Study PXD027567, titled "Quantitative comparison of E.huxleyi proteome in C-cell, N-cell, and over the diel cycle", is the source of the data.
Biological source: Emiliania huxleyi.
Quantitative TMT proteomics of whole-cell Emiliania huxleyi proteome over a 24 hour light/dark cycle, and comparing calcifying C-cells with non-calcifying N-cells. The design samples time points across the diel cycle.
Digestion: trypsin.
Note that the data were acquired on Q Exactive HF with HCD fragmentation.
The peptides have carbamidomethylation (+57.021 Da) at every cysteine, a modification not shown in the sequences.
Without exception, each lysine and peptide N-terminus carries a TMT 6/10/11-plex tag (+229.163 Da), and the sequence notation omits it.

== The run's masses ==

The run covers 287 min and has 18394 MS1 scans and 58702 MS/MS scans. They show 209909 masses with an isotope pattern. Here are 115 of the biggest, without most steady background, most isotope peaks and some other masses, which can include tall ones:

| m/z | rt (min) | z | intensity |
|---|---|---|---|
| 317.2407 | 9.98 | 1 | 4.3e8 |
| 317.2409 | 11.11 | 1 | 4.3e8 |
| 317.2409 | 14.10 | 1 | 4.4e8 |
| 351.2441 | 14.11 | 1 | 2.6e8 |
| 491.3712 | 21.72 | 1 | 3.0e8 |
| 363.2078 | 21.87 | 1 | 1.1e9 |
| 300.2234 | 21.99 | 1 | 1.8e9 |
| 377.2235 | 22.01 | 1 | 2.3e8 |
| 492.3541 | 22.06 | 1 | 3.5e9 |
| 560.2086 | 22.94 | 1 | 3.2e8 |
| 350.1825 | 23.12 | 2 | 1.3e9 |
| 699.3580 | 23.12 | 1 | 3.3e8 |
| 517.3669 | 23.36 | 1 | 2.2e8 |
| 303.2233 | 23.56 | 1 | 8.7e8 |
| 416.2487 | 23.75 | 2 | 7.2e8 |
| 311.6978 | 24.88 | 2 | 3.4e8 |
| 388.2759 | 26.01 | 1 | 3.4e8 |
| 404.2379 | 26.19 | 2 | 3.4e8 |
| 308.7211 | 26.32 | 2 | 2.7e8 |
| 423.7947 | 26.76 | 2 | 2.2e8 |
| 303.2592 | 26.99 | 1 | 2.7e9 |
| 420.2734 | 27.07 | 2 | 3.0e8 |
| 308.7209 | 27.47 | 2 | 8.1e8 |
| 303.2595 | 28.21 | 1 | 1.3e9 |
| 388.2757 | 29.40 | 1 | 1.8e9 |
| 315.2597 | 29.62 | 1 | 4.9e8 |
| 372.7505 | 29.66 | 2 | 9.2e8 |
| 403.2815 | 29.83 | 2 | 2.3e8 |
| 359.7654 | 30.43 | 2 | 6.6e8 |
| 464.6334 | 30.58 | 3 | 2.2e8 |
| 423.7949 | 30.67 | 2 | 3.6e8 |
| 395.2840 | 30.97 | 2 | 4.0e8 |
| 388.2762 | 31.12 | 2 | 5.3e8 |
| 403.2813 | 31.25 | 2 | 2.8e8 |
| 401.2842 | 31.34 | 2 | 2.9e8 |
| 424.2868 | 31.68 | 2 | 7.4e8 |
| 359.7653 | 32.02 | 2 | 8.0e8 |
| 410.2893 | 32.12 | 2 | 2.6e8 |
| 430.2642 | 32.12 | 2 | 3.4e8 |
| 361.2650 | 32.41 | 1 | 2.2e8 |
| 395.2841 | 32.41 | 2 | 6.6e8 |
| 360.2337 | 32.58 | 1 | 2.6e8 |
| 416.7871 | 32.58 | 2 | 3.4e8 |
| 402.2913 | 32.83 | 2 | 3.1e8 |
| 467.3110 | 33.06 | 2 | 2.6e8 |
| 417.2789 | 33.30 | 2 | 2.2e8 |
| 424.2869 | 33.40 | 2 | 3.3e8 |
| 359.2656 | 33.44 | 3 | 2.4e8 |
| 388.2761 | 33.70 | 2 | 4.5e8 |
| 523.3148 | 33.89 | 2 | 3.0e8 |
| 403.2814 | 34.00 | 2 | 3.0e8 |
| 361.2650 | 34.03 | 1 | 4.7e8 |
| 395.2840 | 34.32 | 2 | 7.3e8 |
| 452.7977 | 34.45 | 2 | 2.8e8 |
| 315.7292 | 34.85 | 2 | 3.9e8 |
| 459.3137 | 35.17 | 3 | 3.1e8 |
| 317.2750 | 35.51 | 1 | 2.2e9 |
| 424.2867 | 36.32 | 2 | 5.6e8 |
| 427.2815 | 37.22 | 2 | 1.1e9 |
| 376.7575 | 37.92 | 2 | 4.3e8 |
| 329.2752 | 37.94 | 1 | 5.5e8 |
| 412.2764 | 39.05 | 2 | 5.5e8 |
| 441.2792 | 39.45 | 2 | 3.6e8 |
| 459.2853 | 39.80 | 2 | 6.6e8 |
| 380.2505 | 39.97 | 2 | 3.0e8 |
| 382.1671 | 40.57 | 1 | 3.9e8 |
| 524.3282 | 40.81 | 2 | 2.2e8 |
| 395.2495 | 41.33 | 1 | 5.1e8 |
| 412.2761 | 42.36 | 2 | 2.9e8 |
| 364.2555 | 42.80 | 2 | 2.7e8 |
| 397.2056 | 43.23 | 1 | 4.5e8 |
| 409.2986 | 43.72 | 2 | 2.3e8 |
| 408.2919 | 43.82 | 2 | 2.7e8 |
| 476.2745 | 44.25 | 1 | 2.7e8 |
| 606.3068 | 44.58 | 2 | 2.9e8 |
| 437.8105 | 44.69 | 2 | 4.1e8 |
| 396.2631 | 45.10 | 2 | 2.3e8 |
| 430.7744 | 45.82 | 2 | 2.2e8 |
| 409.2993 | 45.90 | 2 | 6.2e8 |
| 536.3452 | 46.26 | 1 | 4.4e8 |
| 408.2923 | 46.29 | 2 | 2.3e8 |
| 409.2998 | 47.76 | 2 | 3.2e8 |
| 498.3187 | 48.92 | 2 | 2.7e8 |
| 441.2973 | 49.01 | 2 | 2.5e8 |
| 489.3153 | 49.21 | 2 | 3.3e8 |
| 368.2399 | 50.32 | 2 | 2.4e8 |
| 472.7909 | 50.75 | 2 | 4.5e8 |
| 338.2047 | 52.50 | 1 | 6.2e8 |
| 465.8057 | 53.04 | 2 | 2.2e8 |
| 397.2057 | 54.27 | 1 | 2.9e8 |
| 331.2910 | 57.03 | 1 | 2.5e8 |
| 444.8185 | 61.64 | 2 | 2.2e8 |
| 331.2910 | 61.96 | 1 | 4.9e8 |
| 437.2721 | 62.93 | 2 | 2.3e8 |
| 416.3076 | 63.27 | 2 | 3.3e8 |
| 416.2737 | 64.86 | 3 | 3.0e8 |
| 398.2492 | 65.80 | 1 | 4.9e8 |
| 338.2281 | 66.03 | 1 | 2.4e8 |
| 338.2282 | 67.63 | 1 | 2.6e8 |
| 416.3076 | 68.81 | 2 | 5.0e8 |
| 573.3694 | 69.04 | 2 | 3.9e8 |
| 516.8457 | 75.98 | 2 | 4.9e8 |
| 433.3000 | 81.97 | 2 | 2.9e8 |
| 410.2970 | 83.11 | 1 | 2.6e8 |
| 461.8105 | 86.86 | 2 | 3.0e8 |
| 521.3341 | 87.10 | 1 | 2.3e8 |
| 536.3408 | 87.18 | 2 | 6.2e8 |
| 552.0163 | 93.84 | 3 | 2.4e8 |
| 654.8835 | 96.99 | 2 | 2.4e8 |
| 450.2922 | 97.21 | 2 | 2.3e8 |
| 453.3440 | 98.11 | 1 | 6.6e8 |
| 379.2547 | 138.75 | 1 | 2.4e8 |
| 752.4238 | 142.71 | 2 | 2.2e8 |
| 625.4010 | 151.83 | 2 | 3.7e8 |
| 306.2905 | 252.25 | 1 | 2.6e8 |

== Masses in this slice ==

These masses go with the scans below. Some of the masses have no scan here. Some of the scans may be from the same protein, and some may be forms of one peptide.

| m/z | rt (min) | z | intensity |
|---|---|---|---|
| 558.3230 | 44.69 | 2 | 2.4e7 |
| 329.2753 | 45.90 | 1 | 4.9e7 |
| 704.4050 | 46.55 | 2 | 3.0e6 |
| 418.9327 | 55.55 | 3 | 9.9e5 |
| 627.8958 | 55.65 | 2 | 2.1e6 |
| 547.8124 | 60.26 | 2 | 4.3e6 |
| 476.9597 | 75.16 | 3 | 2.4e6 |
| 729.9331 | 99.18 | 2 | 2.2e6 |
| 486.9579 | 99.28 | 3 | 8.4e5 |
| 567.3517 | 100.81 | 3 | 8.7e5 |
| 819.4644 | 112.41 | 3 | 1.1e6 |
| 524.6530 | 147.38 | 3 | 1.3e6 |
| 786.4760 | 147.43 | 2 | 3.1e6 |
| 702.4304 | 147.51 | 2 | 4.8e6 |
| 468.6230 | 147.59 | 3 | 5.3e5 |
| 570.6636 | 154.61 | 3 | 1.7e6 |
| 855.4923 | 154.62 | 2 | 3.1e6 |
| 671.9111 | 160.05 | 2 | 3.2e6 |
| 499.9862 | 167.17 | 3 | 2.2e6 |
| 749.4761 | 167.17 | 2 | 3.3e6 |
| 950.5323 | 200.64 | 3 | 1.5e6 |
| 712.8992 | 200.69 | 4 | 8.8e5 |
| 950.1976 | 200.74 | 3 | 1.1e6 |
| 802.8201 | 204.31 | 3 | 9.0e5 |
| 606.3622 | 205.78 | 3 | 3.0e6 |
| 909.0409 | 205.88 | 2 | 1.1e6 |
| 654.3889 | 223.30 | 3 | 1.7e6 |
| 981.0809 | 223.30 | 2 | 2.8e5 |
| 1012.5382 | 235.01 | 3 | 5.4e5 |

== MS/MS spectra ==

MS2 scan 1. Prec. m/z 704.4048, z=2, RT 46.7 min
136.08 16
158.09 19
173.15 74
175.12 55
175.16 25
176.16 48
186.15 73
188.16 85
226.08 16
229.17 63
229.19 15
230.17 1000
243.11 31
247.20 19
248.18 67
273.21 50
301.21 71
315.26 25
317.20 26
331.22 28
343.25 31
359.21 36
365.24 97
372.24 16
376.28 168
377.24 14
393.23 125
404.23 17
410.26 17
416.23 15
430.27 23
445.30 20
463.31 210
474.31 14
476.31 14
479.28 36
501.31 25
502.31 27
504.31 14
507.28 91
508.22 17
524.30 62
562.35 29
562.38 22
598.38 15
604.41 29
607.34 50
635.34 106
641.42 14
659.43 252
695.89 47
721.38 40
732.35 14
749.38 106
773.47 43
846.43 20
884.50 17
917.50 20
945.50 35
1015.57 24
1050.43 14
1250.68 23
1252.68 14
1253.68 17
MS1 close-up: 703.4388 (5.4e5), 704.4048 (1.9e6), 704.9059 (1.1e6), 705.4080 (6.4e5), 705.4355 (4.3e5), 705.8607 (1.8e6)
Candidates:
#1 YNQNPVSK (prob. 0.99)
Protein: Uncharacterized protein (EMIHUDRAFT_455078, R1DLJ1)
Labelled peaks:
Imm-Y	136.08
tag ion	230.17
a1	365.24
y1	376.28
b1	393.23
y2-H2O	445.30
y2	463.31
a2	479.28
b2	507.28
y3	562.38
a3	607.34
b3	635.34
y4-H2O	641.42
y4	659.43
parent-NH3++	695.89
a4	721.38
b4-NH3	732.35
b4	749.38
y5	773.47
b5	846.43
y6-NH3	884.50
a6	917.50
b6	945.50
y7	1015.57

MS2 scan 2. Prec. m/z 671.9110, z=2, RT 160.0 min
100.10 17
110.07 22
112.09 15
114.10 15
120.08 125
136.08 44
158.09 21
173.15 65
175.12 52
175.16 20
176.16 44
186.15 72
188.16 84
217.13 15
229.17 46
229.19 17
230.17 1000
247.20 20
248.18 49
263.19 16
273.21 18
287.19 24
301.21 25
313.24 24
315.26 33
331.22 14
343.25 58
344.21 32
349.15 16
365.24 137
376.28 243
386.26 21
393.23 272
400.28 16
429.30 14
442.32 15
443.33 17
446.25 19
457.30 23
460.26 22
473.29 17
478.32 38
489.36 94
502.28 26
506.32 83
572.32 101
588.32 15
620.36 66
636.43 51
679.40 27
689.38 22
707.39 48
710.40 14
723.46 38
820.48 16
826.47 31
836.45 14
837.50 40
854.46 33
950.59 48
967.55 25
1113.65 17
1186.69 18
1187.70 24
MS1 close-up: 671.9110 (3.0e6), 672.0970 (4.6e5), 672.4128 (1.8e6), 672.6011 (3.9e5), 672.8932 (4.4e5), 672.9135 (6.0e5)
Candidates:
#1 YINSFLK (prob. 0.99)
Protein: Uncharacterized protein (EMIHUDRAFT_455078, R1DLJ1)
Labelled peaks:
Imm-F	120.08
Imm-Y	136.08
tag ion	230.17
int. NSF	349.15
a1	365.24
y1	376.28
b1	393.23
a2	478.32
y2	489.36
b2	506.32
b3	620.36
y3	636.43
a4	679.40
b4-H2O	689.38
b4	707.39
y4	723.46
y5-NH3	820.48
a5	826.47
b5-H2O	836.45
y5	837.50
b5	854.46
y6	950.59
b6	967.55

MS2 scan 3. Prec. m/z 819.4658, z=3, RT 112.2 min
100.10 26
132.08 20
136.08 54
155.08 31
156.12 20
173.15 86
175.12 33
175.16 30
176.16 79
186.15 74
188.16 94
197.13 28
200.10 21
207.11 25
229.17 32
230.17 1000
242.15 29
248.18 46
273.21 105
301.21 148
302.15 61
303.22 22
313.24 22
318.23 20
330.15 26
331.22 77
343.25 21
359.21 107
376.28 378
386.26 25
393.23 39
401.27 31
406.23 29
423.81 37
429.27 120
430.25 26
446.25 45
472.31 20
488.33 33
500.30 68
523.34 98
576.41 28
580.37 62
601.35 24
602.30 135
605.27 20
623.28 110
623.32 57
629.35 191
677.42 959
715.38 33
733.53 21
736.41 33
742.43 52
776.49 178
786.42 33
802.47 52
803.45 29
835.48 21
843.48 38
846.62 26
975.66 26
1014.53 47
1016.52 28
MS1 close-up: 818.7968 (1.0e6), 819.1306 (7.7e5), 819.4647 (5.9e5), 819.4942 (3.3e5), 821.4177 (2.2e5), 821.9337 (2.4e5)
Candidates:
#1 AQAEITSEQYEEIKK via the M+2 peak (prob. 0.99)
Protein: Uncharacterized protein (EMIHUDRAFT_455078, R1DLJ1)
Labelled peaks:
Imm-Y	136.08
tag ion	230.17
a1	273.21
b1	301.21
y1	376.28
a2	401.27
y3++	423.81
b2	429.27
a3	472.31
y4++	488.33
b3	500.30
a4	601.35
b4	629.35
y2	733.53
b5	742.43
b6	843.48
y3	846.62
y4	975.66

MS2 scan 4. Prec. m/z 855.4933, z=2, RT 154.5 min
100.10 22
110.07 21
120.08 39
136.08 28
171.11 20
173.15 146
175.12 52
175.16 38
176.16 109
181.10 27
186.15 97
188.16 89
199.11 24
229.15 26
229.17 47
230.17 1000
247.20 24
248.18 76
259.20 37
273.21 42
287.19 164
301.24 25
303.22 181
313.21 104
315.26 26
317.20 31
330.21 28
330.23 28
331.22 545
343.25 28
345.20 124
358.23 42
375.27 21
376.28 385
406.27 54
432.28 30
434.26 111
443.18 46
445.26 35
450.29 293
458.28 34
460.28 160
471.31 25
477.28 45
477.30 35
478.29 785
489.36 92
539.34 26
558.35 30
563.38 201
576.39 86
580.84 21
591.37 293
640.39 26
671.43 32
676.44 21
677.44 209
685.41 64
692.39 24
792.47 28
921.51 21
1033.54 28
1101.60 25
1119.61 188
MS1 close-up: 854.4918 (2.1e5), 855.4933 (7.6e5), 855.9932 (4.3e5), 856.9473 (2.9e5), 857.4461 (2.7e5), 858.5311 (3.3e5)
Candidates:
#1 TFIPTEDTSLK (prob. 0.99)
Protein: Uncharacterized protein (EMIHUDRAFT_455078, R1DLJ1)
Labelled peaks:
Imm-F	120.08
int. PT-CO	171.11
int. PT-H2O	181.10
int. PT	199.11
tag ion	230.17
a1	303.22
b1	331.22
y1	376.28
int. PTED	443.18
a2	450.29
b2-H2O	460.28
b2	478.29
y2	489.36
a3	563.38
y3	576.39
b3	591.37
y4	677.44
y5	792.47
y6	921.51
b7	1033.54
y8-H2O	1101.60
y8	1119.61

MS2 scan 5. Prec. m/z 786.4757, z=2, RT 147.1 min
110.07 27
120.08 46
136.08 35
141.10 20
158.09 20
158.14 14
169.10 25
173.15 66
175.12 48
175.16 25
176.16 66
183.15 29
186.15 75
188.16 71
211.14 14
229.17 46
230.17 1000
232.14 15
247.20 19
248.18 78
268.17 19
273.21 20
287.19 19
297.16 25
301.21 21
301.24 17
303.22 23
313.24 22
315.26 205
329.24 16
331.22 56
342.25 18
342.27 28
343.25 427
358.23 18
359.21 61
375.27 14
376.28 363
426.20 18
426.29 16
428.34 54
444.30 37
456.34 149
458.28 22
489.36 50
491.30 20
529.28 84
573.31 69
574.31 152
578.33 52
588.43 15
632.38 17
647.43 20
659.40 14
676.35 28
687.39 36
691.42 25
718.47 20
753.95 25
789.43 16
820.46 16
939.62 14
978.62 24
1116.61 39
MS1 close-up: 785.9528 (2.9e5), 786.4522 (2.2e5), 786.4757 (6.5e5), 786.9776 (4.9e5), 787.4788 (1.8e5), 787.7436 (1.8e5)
Candidates:
#1 LLPAQELSDK (prob. 0.99)
Protein: Uncharacterized protein (EMIHUDRAFT_455078, R1DLJ1)
Labelled peaks:
tag ion	230.17
int. PAQ	297.16
a1	315.26
b1	343.25
y1	376.28
int. PAQE	426.20
a2	428.34
b2	456.34
y2	491.30
y3	578.33
y4	691.42
y5	820.46
y8	1116.61

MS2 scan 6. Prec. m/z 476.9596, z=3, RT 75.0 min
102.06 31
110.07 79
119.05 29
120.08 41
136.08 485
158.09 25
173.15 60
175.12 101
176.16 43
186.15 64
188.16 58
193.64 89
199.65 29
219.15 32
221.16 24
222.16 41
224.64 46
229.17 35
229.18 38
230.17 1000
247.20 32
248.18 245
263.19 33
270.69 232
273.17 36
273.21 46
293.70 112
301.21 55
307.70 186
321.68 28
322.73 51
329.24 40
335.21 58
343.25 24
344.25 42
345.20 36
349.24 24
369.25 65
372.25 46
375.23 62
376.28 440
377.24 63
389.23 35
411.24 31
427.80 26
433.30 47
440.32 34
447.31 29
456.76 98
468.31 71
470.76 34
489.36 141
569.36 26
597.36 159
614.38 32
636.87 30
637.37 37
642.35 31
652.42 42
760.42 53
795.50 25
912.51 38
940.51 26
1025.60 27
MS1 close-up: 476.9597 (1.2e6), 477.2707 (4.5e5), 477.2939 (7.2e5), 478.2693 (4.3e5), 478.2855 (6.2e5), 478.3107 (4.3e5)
Candidates:
#1 RVEYYIK (prob. 0.99)
Protein: Uncharacterized protein (EMIHUDRAFT_455078, R1DLJ1)
Labelled peaks:
Imm-E	102.06
Imm-Y	136.08
b1++	193.64
tag ion	230.17
b3++	307.70
y1	376.28
b4++	389.23
b2-NH3	468.31
b5++	470.76
y2	489.36
b3-NH3	597.36
b3	614.38
y3	652.42
b4-NH3	760.42
a5	912.51
b5	940.51

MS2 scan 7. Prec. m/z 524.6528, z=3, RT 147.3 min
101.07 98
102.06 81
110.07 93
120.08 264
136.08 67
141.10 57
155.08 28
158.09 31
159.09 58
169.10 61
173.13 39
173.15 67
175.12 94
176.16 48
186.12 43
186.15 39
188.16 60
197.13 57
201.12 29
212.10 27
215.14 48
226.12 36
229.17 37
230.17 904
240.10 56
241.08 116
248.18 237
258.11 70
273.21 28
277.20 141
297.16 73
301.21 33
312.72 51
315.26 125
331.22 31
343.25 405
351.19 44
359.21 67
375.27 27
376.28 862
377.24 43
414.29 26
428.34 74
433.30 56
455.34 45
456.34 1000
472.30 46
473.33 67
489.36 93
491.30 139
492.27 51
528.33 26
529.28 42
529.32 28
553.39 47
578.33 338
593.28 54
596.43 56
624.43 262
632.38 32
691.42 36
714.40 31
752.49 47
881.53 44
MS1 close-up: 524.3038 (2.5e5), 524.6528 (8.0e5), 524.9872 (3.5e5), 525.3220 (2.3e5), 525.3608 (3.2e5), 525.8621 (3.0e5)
Same neutral mass as scan 5, in a different charge state and at about the same time. The peaks in common include that scan's b1, b2, y1, y2, y3 and y4.
Candidates:
#1 LLPAQELSDK (prob. 0.99)
Protein: Uncharacterized protein (EMIHUDRAFT_455078, R1DLJ1)
Labelled peaks:
Imm-Q	101.07
Imm-E	102.06
int. PA-CO	141.10
int. PA	169.10
int. LS-CO	173.13
int. LS	201.12
tag ion	230.17
int. QE-H2O	240.10
int. QE	258.11
int. PAQ	297.16
a1	315.26
b1	343.25
y1	376.28
a2	428.34
b2	456.34
y2	491.30
b3	553.39
y3	578.33
a4	596.43
b4	624.43
y4	691.42
b5	752.49
b6	881.53

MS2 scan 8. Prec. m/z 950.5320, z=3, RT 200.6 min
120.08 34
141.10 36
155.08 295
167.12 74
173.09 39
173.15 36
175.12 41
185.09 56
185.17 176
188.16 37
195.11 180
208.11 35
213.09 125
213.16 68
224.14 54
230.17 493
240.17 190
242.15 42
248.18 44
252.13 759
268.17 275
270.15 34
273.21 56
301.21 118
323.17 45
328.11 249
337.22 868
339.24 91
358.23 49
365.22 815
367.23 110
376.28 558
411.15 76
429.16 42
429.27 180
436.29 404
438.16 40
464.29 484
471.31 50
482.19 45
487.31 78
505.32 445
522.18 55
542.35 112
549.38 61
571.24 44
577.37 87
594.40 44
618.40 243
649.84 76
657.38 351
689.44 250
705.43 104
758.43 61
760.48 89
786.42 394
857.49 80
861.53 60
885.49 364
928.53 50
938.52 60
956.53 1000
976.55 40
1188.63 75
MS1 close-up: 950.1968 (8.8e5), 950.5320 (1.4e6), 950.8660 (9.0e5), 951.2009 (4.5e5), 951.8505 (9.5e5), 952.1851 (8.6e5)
Candidates:
#1 AQLDEVAPPGLVIQPDDTAAIEK via the M+1 peak (prob. 0.99)
Protein: Uncharacterized protein (EMIHUDRAFT_455078, R1DLJ1)
Labelled peaks:
tag ion	230.17
int. PPG	252.13
int. VAP	268.17
a1	273.21
b1	301.21
int. APPG	323.17
int. PDD	328.11
int. VAPP	365.22
int. PGLV	367.23
y1	376.28
int. PDDT	429.16
b2	429.27
int. PPGLV	464.29
y2-H2O	487.31
y2	505.32
b3	542.35
int. PDDTAA	571.24
int. PPGLVI	577.37
y3	618.40
y10-H2O++	649.84
b4	657.38
y4	689.44
a5	758.43
y5	760.48
b5	786.42
a6	857.49
y6	861.53
b6	885.49
a7	928.53
b7-H2O	938.52
b7	956.53
y7	976.55
y9	1188.63

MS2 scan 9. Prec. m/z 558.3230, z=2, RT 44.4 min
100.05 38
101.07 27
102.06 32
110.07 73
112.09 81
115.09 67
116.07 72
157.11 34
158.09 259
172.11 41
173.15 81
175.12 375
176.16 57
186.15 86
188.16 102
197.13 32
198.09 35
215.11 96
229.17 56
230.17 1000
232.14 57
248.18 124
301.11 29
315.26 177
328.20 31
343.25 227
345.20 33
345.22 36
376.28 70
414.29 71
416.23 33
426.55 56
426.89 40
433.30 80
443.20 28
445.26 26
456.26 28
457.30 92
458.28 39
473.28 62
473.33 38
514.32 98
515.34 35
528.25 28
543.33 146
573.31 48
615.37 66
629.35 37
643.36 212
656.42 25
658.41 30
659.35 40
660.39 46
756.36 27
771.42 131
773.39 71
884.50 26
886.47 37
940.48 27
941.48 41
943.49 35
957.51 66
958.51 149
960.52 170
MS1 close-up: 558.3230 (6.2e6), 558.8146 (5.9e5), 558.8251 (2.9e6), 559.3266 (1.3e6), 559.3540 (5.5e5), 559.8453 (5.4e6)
Candidates:
#1 LNGEQLGR (prob. 0.98)
Protein: Uncharacterized protein (EMIHUDRAFT_455078, R1DLJ1)
Labelled peaks:
Imm-Q	101.07
Imm-E	102.06
Imm-R-NH3	112.09
y1-H2O	157.11
y1-NH3	158.09
y1	175.12
y2-NH3	215.11
tag ion	230.17
y2	232.14
int. NGE	301.11
a1	315.26
y3-NH3	328.20
b1	343.25
y3	345.22
y4-NH3	456.26
b2	457.30
y4	473.28
b3	514.32
a4	615.37
b4	643.36
y6	659.35
y7-NH3	756.36
b5	771.42
y7	773.39
b6	884.50

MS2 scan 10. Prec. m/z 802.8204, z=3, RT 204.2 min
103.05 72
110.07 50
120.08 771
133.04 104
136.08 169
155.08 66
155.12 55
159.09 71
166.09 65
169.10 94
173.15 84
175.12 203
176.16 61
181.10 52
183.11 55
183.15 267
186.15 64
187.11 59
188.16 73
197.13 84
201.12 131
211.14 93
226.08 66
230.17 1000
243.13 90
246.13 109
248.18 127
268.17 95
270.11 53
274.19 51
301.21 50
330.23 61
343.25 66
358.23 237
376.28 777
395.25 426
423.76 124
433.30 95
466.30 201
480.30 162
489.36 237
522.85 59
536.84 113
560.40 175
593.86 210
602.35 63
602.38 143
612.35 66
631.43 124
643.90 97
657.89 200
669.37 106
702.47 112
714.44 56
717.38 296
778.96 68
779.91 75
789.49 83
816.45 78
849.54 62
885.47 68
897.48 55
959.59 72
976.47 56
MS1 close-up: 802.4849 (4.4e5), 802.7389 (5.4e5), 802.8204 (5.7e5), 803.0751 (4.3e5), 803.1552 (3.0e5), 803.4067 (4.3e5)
Candidates:
#1 SKDGLLNQLEFAAAIK via the M+1 peak (prob. 0.99)
Protein: Uncharacterized protein (EMIHUDRAFT_455078, R1DLJ1)
Labelled peaks:
Imm-F	120.08
tag ion	230.17
int. LE	243.13
y1	376.28
b3++	395.25
b4++	423.76
b5++	480.30
y2	489.36
b6++	536.84
y3	560.40
b7++	593.86
y4	631.43
b8++	657.89
y5	702.47
b9++	714.44
b10++	778.96
b3	789.49
y6	849.54
b5	959.59

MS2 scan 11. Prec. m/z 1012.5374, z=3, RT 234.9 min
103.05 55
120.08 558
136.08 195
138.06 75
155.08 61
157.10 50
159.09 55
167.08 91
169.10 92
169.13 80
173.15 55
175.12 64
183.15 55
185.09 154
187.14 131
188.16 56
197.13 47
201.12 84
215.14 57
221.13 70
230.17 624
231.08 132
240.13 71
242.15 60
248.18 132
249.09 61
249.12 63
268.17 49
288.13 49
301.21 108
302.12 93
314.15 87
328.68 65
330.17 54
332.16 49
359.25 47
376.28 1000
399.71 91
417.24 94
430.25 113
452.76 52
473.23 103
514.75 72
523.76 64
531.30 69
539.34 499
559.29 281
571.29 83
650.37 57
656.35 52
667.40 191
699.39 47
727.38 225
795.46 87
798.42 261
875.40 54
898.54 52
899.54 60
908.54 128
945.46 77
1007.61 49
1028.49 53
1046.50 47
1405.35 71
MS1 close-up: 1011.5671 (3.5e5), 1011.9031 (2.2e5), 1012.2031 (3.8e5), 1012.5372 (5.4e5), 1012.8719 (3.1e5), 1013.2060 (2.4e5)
Candidates:
#1 AEEPAAM[Oxidation]TIDLSGFTTFVLQQYK via the M+1 peak (prob. 0.99)
Protein: Uncharacterized protein (EMIHUDRAFT_455078, R1DLJ1)
Labelled peaks:
Imm-F	120.08
Imm-Y	136.08
int. PA	169.10
int. TI-CO	187.14
int. TI-H2O	197.13
int. LS	201.12
int. TI	215.14
int. FT-CO	221.13
tag ion	230.17
int. M[Oxidation]T-H2O	231.08
int. PAA	240.13
int. LQ	242.15
int. M[Oxidation]T	249.09
int. FT	249.12
b1	301.21
int. TID	330.17
y1-NH3	359.25
y1	376.28
b2	430.25
a3	531.30
y2	539.34
b3	559.29
y3-NH3	650.37
b4	656.35
y3	667.40
a5	699.39
b5	727.38
y4	795.46
b6	798.42
y5	908.54
b7	945.46
y6	1007.61
b8-H2O	1028.49
b8	1046.50

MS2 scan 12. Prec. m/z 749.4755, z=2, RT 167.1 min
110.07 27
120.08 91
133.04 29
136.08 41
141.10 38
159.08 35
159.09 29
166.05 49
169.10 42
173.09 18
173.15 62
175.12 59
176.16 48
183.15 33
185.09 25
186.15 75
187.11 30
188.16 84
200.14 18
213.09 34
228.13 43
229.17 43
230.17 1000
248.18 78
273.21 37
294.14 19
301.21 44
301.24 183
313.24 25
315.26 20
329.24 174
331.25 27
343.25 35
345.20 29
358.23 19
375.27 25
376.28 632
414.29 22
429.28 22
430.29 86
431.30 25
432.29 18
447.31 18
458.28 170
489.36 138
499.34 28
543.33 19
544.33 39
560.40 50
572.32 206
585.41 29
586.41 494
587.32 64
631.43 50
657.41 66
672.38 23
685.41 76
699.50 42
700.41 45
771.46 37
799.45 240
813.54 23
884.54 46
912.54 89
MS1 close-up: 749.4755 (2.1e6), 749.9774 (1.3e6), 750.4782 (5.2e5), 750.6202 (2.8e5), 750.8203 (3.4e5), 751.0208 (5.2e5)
Candidates:
#1 VENLNIPLK (prob. 0.99)
Protein: Uncharacterized protein (EMIHUDRAFT_455078, R1DLJ1)
Labelled peaks:
int. NL-CO	200.14
int. NL	228.13
tag ion	230.17
a1	301.24
b1	329.24
y1	376.28
a2	430.29
b2	458.28
y2	489.36
a3	544.33
b3	572.32
y3	586.41
a4	657.41
b4	685.41
y4	699.50
a5	771.46
b5	799.45
y5	813.54
a6	884.54
b6	912.54

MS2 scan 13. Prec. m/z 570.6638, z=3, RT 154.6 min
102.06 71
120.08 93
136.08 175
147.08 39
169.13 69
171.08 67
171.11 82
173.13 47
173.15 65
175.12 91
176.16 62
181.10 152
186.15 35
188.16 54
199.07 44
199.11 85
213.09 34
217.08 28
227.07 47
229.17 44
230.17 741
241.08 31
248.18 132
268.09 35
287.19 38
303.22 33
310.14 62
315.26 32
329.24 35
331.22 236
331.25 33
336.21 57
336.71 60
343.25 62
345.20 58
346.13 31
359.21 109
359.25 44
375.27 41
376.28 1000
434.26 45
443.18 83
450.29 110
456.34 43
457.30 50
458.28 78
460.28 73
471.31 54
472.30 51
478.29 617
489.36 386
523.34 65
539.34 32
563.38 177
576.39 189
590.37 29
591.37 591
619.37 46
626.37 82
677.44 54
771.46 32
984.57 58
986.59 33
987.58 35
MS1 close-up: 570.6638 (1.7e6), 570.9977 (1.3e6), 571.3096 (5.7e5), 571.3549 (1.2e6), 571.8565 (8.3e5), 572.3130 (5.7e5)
Same neutral mass as scan 4, in a different charge state and at about the same time. The peaks in common include that scan's b1, b2, b3, y1, y2, y3 and y4.
Candidates:
#1 TFIPTEDTSLK (prob. 0.99)
Protein: Uncharacterized protein (EMIHUDRAFT_455078, R1DLJ1)
Labelled peaks:
Imm-E	102.06
Imm-F	120.08
int. PT-CO	171.11
int. PT-H2O	181.10
int. DT-H2O	199.07
int. PT	199.11
int. DT	217.08
tag ion	230.17
a1	303.22
b1	331.22
int. TED	346.13
y1-NH3	359.25
y1	376.28
int. PTED	443.18
a2	450.29
b2-H2O	460.28
b2	478.29
y2	489.36
a3	563.38
y3	576.39
b3	591.37
y4	677.44
b5-H2O	771.46

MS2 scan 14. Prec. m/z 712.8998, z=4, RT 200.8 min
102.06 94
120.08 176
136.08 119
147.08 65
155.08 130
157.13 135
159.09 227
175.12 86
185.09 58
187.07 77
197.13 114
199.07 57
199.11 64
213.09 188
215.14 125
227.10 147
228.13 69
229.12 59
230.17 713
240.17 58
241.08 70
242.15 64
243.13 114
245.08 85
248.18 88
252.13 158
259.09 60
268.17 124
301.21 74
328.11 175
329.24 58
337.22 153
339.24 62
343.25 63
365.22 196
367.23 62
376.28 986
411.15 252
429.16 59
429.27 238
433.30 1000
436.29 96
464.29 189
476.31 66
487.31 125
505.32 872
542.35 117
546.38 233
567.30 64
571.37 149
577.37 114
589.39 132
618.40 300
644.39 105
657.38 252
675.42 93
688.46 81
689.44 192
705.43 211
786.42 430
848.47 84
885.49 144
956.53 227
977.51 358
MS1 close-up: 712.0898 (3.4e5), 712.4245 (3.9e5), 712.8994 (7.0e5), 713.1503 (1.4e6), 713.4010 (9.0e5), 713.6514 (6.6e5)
Candidates:
#1 AQLDEVAPPGLVIQPDDTAAIEK (prob. 0.99)
Protein: Uncharacterized protein (EMIHUDRAFT_455078, R1DLJ1)
Labelled peaks:
Imm-E	102.06
tag ion	230.17
int. PPG	252.13
int. VAP	268.17
b1	301.21
int. PDD	328.11
int. VAPP	365.22
int. PGLV	367.23
y1	376.28
int. PDDT	429.16
b2	429.27
int. PPGLV	464.29
y2-H2O	487.31
y2	505.32
b3	542.35
int. PPGLVI	577.37
y3	618.40
b4	657.38
y4	689.44
b5	786.42
b6	885.49
b7	956.53

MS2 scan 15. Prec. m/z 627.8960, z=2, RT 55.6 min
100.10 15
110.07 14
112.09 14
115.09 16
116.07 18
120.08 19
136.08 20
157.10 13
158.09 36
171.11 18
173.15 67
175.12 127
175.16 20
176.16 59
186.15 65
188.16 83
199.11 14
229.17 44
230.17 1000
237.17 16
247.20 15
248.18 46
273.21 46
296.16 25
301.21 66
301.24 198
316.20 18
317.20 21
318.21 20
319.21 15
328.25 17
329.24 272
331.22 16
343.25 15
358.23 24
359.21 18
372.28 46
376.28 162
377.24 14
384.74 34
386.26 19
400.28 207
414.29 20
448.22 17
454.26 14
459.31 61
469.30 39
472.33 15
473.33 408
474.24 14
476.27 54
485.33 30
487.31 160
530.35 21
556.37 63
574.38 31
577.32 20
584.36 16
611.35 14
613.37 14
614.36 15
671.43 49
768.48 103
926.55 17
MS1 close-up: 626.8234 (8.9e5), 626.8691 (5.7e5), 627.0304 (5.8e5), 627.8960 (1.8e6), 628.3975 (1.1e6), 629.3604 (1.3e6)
Candidates:
#1 VASPPTPK (prob. 0.99)
Protein: Uncharacterized protein (EMIHUDRAFT_455078, R1DLJ1)
Labelled peaks:
int. PT-CO	171.11
int. PT	199.11
tag ion	230.17
int. PPT	296.16
a1	301.24
b1	329.24
a2	372.28
y1	376.28
y5++	384.74
b2	400.28
a3	459.31
b3-H2O	469.30
y2	473.33
b3	487.31
y3-H2O	556.37
y3	574.38
b4	584.36
y4	671.43
y5	768.48
y7	926.55

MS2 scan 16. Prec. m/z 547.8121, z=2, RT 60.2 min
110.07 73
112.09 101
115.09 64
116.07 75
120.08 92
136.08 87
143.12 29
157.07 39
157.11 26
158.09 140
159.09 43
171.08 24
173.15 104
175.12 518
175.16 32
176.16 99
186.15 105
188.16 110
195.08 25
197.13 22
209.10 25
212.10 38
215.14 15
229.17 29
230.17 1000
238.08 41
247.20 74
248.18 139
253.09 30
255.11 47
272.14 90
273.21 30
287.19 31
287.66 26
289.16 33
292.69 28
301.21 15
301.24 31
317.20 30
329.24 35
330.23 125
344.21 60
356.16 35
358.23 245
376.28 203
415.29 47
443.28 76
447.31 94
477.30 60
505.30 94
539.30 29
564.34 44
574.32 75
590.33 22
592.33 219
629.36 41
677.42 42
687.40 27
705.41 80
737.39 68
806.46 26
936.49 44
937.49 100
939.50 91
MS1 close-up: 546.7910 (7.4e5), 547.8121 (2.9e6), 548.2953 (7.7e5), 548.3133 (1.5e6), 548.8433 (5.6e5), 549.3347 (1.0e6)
Candidates:
#1 QFSLTNR (prob. 0.98)
Protein: Uncharacterized protein (EMIHUDRAFT_455078, R1DLJ1)
Labelled peaks:
Imm-R-NH3	112.09
Imm-F	120.08
y1-H2O	157.11
y1-NH3	158.09
y1	175.12
tag ion	230.17
y2-NH3	272.14
y2	289.16
a1	330.23
b1	358.23
a2	477.30
b2	505.30
parent-NH3++	539.30
a3	564.34
b3-H2O	574.32
y5	590.33
b3	592.33
a4	677.42
b4-H2O	687.40
b4	705.41
y6	737.39
b5	806.46

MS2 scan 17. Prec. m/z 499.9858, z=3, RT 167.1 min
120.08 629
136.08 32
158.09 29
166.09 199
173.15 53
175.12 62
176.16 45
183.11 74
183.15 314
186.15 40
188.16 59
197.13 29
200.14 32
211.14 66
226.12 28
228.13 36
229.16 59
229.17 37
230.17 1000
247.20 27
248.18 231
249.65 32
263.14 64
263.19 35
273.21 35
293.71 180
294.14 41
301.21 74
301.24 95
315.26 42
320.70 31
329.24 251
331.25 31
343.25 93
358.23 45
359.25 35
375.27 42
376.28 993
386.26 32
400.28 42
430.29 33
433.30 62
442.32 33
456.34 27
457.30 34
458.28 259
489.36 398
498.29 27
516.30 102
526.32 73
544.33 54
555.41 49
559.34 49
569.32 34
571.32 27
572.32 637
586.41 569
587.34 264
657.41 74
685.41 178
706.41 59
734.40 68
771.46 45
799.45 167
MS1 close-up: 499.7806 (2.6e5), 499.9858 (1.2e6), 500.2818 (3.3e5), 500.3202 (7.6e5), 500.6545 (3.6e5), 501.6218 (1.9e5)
The same neutral mass as scan 12, in a different charge state and at about the same time. Recurring here: that scan's b1, b2, b3, b4, b5, y1, y2 and y3.
Candidates:
#1 VENLNIPLK (prob. 0.99)
Protein: Uncharacterized protein (EMIHUDRAFT_455078, R1DLJ1)
Labelled peaks:
int. IP-CO	183.15
int. NL-CO	200.14
int. IP	211.14
int. NL	228.13
tag ion	230.17
y3++	293.71
a1	301.24
b1	329.24
y1-NH3	359.25
y1	376.28
a2	430.29
b2	458.28
y2	489.36
a3	544.33
b3	572.32
y3	586.41
a4	657.41
b4	685.41
a5	771.46
b5	799.45

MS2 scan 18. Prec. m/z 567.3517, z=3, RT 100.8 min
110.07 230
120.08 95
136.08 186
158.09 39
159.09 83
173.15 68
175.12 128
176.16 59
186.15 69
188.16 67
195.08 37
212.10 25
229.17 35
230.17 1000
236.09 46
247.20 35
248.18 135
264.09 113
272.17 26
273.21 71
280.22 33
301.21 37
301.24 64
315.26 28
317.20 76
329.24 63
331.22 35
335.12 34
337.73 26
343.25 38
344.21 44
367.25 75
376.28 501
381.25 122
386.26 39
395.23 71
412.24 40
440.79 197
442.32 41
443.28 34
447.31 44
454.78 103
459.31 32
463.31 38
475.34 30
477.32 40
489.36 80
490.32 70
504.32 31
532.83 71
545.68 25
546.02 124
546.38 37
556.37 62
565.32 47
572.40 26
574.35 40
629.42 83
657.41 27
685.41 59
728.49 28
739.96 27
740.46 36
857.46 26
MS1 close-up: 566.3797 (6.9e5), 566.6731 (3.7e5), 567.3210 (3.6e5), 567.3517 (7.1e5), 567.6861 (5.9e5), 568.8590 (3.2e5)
Candidates:
#1 KSSFVGM[Oxidation]LK (prob. 0.85)
#2 none of these (prob. 0.15)
Protein: Uncharacterized protein (EMIHUDRAFT_455078, R1DLJ1)
Labelled peaks:
Imm-F	120.08
tag ion	230.17
b2++	337.73
y1	376.28
b3++	381.25
b4++	454.78
y2	489.36
b5++	504.32
b6++	532.83
parent-CH4SO+++	546.02
y3-CH4SO	572.40
y4-CH4SO	629.42
y5-CH4SO	728.49

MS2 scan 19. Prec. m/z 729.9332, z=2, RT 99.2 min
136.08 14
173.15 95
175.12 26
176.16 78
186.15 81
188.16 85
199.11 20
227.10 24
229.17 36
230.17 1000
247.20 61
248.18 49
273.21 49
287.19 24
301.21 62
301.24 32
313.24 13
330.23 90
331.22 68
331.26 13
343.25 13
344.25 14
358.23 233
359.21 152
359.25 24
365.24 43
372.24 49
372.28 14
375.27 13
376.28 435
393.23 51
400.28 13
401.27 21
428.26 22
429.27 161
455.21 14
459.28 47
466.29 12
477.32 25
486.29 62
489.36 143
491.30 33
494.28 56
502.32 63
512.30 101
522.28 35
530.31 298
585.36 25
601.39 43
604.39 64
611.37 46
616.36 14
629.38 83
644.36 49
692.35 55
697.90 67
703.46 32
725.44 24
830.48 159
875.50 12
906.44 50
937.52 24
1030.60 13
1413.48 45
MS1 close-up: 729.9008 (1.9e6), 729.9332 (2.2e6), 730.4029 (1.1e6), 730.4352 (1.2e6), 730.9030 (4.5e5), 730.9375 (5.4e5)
Candidates:
#1 QATVPELDK (prob. 0.99)
Protein: Uncharacterized protein (EMIHUDRAFT_455078, R1DLJ1)
Labelled peaks:
tag ion	230.17
a1	330.23
b1	358.23
y1-NH3	359.25
y1	376.28
a2	401.27
b2	429.27
int. PELD	455.21
y2	491.30
a3	502.32
b3-H2O	512.30
b3	530.31
a4	601.39
y3	604.39
b4-H2O	611.37
b4	629.38
y5	830.48
y7	1030.60

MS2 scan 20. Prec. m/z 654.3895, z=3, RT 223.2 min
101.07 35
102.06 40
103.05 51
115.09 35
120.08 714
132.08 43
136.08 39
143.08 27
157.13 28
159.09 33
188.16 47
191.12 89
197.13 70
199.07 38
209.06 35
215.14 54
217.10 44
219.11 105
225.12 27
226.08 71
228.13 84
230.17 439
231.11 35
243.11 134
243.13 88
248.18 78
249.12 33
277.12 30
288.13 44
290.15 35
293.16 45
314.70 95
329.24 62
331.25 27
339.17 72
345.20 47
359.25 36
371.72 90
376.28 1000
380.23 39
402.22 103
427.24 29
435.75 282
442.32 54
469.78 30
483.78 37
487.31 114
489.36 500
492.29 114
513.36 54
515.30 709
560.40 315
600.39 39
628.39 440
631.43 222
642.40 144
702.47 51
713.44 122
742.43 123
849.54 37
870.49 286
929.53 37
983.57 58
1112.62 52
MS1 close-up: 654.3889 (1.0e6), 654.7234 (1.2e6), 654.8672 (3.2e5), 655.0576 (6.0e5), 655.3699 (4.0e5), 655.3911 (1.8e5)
Candidates:
#1 DGLLNQLEFAAAIK (prob. 0.99)
Protein: Uncharacterized protein (EMIHUDRAFT_455078, R1DLJ1)
Labelled peaks:
Imm-Q	101.07
Imm-E	102.06
int. AA-CO	115.09
Imm-F	120.08
int. AA	143.08
int. FA-CO	191.12
int. LE-CO	215.14
int. FA	219.11
int. LE-H2O	225.12
int. LN	228.13
tag ion	230.17
int. NQ	243.11
int. LE	243.13
int. EF-CO	249.12
int. EF	277.12
int. FAA	290.15
b1	345.20
y1-NH3	359.25
y1	376.28
b2	402.22
a3	487.31
y2	489.36
b3	515.30
y3	560.40
a4	600.39
b4	628.39
y4	631.43
y5	702.47
b5	742.43
y6	849.54
b6	870.49
b7	983.57
b8	1112.62

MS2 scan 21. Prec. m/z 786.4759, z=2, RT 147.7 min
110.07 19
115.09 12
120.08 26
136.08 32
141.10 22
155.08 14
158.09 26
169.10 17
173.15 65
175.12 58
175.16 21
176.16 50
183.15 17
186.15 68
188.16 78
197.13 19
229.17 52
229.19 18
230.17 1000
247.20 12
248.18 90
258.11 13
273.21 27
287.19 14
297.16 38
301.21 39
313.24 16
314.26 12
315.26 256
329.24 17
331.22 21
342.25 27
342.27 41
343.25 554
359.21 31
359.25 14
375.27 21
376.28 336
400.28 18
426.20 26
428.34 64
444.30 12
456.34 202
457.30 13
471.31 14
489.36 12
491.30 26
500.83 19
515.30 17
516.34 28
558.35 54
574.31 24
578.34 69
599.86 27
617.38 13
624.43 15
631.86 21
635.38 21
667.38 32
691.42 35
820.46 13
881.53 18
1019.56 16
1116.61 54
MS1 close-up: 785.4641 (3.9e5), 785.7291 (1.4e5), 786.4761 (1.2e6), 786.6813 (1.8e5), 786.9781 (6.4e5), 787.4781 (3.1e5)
The same precursor as scan 5. Shared peaks include scan 5's b1, b2, y1, y2, y3, y4, y5 and y8.
Candidates:
#1 LLPAQELSDK (prob. 0.99)
Protein: Uncharacterized protein (EMIHUDRAFT_455078, R1DLJ1)
Labelled peaks:
int. PA-CO	141.10
int. PA	169.10
tag ion	230.17
int. QE	258.11
int. PAQ	297.16
a1	315.26
b1	343.25
y1-NH3	359.25
y1	376.28
int. PAQE	426.20
a2	428.34
b2	456.34
y2	491.30
y3	578.34
b4	624.43
y4	691.42
y5	820.46
b6	881.53
y7	1019.56
y8	1116.61

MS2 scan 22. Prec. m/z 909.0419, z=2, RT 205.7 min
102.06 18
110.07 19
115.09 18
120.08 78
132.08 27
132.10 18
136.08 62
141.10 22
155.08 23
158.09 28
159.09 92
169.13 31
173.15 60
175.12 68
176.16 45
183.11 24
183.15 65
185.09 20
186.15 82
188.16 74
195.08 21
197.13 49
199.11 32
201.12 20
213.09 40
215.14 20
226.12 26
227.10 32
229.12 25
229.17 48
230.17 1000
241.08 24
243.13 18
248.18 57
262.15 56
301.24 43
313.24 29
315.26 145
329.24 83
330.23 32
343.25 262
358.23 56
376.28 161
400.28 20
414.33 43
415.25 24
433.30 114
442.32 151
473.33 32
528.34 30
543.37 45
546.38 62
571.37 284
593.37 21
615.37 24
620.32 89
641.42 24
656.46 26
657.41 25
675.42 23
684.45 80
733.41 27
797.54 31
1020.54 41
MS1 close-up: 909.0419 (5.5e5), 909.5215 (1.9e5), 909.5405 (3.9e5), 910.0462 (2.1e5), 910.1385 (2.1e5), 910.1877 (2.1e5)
Candidates:
#1 LVEIISEEELGK (prob. 0.99)
Protein: Uncharacterized protein (EMIHUDRAFT_455078, R1DLJ1)
Labelled peaks:
Imm-E	102.06
tag ion	230.17
a1	315.26
b1	343.25
y1	376.28
a2	414.33
y2	433.30
b2	442.32
a3	543.37
y3	546.38
b3	571.37
a4	656.46
y4-H2O	657.41
y4	675.42
b4	684.45
b5	797.54
y7	1020.54

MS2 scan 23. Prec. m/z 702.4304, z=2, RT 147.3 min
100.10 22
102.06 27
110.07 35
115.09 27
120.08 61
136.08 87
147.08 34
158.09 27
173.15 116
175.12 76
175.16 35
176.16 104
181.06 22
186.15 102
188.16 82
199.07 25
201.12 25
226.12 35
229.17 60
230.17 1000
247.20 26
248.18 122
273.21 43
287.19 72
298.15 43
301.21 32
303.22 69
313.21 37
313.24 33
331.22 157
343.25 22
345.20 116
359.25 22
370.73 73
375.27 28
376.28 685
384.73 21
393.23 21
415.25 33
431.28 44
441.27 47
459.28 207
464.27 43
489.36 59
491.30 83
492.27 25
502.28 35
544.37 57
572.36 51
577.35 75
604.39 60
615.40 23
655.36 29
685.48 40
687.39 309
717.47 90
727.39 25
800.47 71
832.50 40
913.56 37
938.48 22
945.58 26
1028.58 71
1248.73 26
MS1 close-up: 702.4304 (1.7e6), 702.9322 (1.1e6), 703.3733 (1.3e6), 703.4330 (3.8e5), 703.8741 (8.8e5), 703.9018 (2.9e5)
Candidates:
#1 TQIDLLDK (prob. 0.99)
Protein: Uncharacterized protein (EMIHUDRAFT_455078, R1DLJ1)
Labelled peaks:
tag ion	230.17
a1	303.22
b1	331.22
y1-NH3	359.25
y1	376.28
a2	431.28
b2-H2O	441.27
b2	459.28
y2	491.30
a3	544.37
b3	572.36
y3	604.39
b4	687.39
y4	717.47
b5	800.47
y5	832.50
b6	913.56
y6	945.58
b7	1028.58

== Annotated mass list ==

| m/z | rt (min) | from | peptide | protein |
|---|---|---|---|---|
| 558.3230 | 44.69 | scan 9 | LNGEQLGR | Uncharacterized protein (R1DLJ1) |
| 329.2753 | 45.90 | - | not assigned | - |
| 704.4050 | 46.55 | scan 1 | YNQNPVSK | Uncharacterized protein (R1DLJ1) |
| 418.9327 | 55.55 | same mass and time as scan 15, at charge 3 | VASPPTPK | Uncharacterized protein (R1DLJ1) |
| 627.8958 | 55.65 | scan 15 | VASPPTPK | Uncharacterized protein (R1DLJ1) |
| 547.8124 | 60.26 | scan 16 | QFSLTNR | Uncharacterized protein (R1DLJ1) |
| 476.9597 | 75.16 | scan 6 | RVEYYIK | Uncharacterized protein (R1DLJ1) |
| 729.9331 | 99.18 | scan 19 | QATVPELDK | Uncharacterized protein (R1DLJ1) |
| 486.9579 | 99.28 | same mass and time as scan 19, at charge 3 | QATVPELDK | Uncharacterized protein (R1DLJ1) |
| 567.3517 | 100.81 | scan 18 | KSSFVGM[Oxidation]LK | Uncharacterized protein (R1DLJ1) |
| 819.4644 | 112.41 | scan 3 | AQAEITSEQYEEIKK via the M+2 peak | Uncharacterized protein (R1DLJ1) |
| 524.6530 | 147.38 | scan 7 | LLPAQELSDK | Uncharacterized protein (R1DLJ1) |
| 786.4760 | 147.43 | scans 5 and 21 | LLPAQELSDK | Uncharacterized protein (R1DLJ1) |
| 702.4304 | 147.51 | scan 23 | TQIDLLDK | Uncharacterized protein (R1DLJ1) |
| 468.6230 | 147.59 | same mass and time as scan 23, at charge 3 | TQIDLLDK | Uncharacterized protein (R1DLJ1) |
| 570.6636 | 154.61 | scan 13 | TFIPTEDTSLK | Uncharacterized protein (R1DLJ1) |
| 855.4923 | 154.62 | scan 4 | TFIPTEDTSLK | Uncharacterized protein (R1DLJ1) |
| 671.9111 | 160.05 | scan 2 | YINSFLK | Uncharacterized protein (R1DLJ1) |
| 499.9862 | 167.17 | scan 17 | VENLNIPLK | Uncharacterized protein (R1DLJ1) |
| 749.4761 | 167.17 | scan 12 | VENLNIPLK | Uncharacterized protein (R1DLJ1) |
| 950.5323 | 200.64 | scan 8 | AQLDEVAPPGLVIQPDDTAAIEK via the M+1 peak | Uncharacterized protein (R1DLJ1) |
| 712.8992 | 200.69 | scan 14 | AQLDEVAPPGLVIQPDDTAAIEK | Uncharacterized protein (R1DLJ1) |
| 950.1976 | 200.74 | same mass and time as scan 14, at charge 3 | AQLDEVAPPGLVIQPDDTAAIEK | Uncharacterized protein (R1DLJ1) |
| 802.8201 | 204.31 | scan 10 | SKDGLLNQLEFAAAIK via the M+1 peak | Uncharacterized protein (R1DLJ1) |
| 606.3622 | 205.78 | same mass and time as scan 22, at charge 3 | LVEIISEEELGK | Uncharacterized protein (R1DLJ1) |
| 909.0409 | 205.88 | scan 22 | LVEIISEEELGK | Uncharacterized protein (R1DLJ1) |
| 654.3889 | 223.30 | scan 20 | DGLLNQLEFAAAIK | Uncharacterized protein (R1DLJ1) |
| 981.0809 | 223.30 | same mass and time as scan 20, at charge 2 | DGLLNQLEFAAAIK | Uncharacterized protein (R1DLJ1) |
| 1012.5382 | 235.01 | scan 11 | AEEPAAM[Oxidation]TIDLSGFTTFVLQQYK via the M+1 peak | Uncharacterized protein (R1DLJ1) |

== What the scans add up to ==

- Scans 1, 2, 3, 4, 5, 6, 7, 8, 9, 10, 11, 12, 13, 14, 15, 16, 17, 18, 19, 20, 21, 22 and 23: 18 peptides of Uncharacterized protein (EMIHUDRAFT_455078, R1DLJ1). These scans cover residues 59-78, 82-97, 220-227, 300-310, 339-345, 396-404, 414-421, 463-471, 486-492, 597-619, 643-652, 673-680, 696-710, 718-733 and 758-780 of its 845 residues.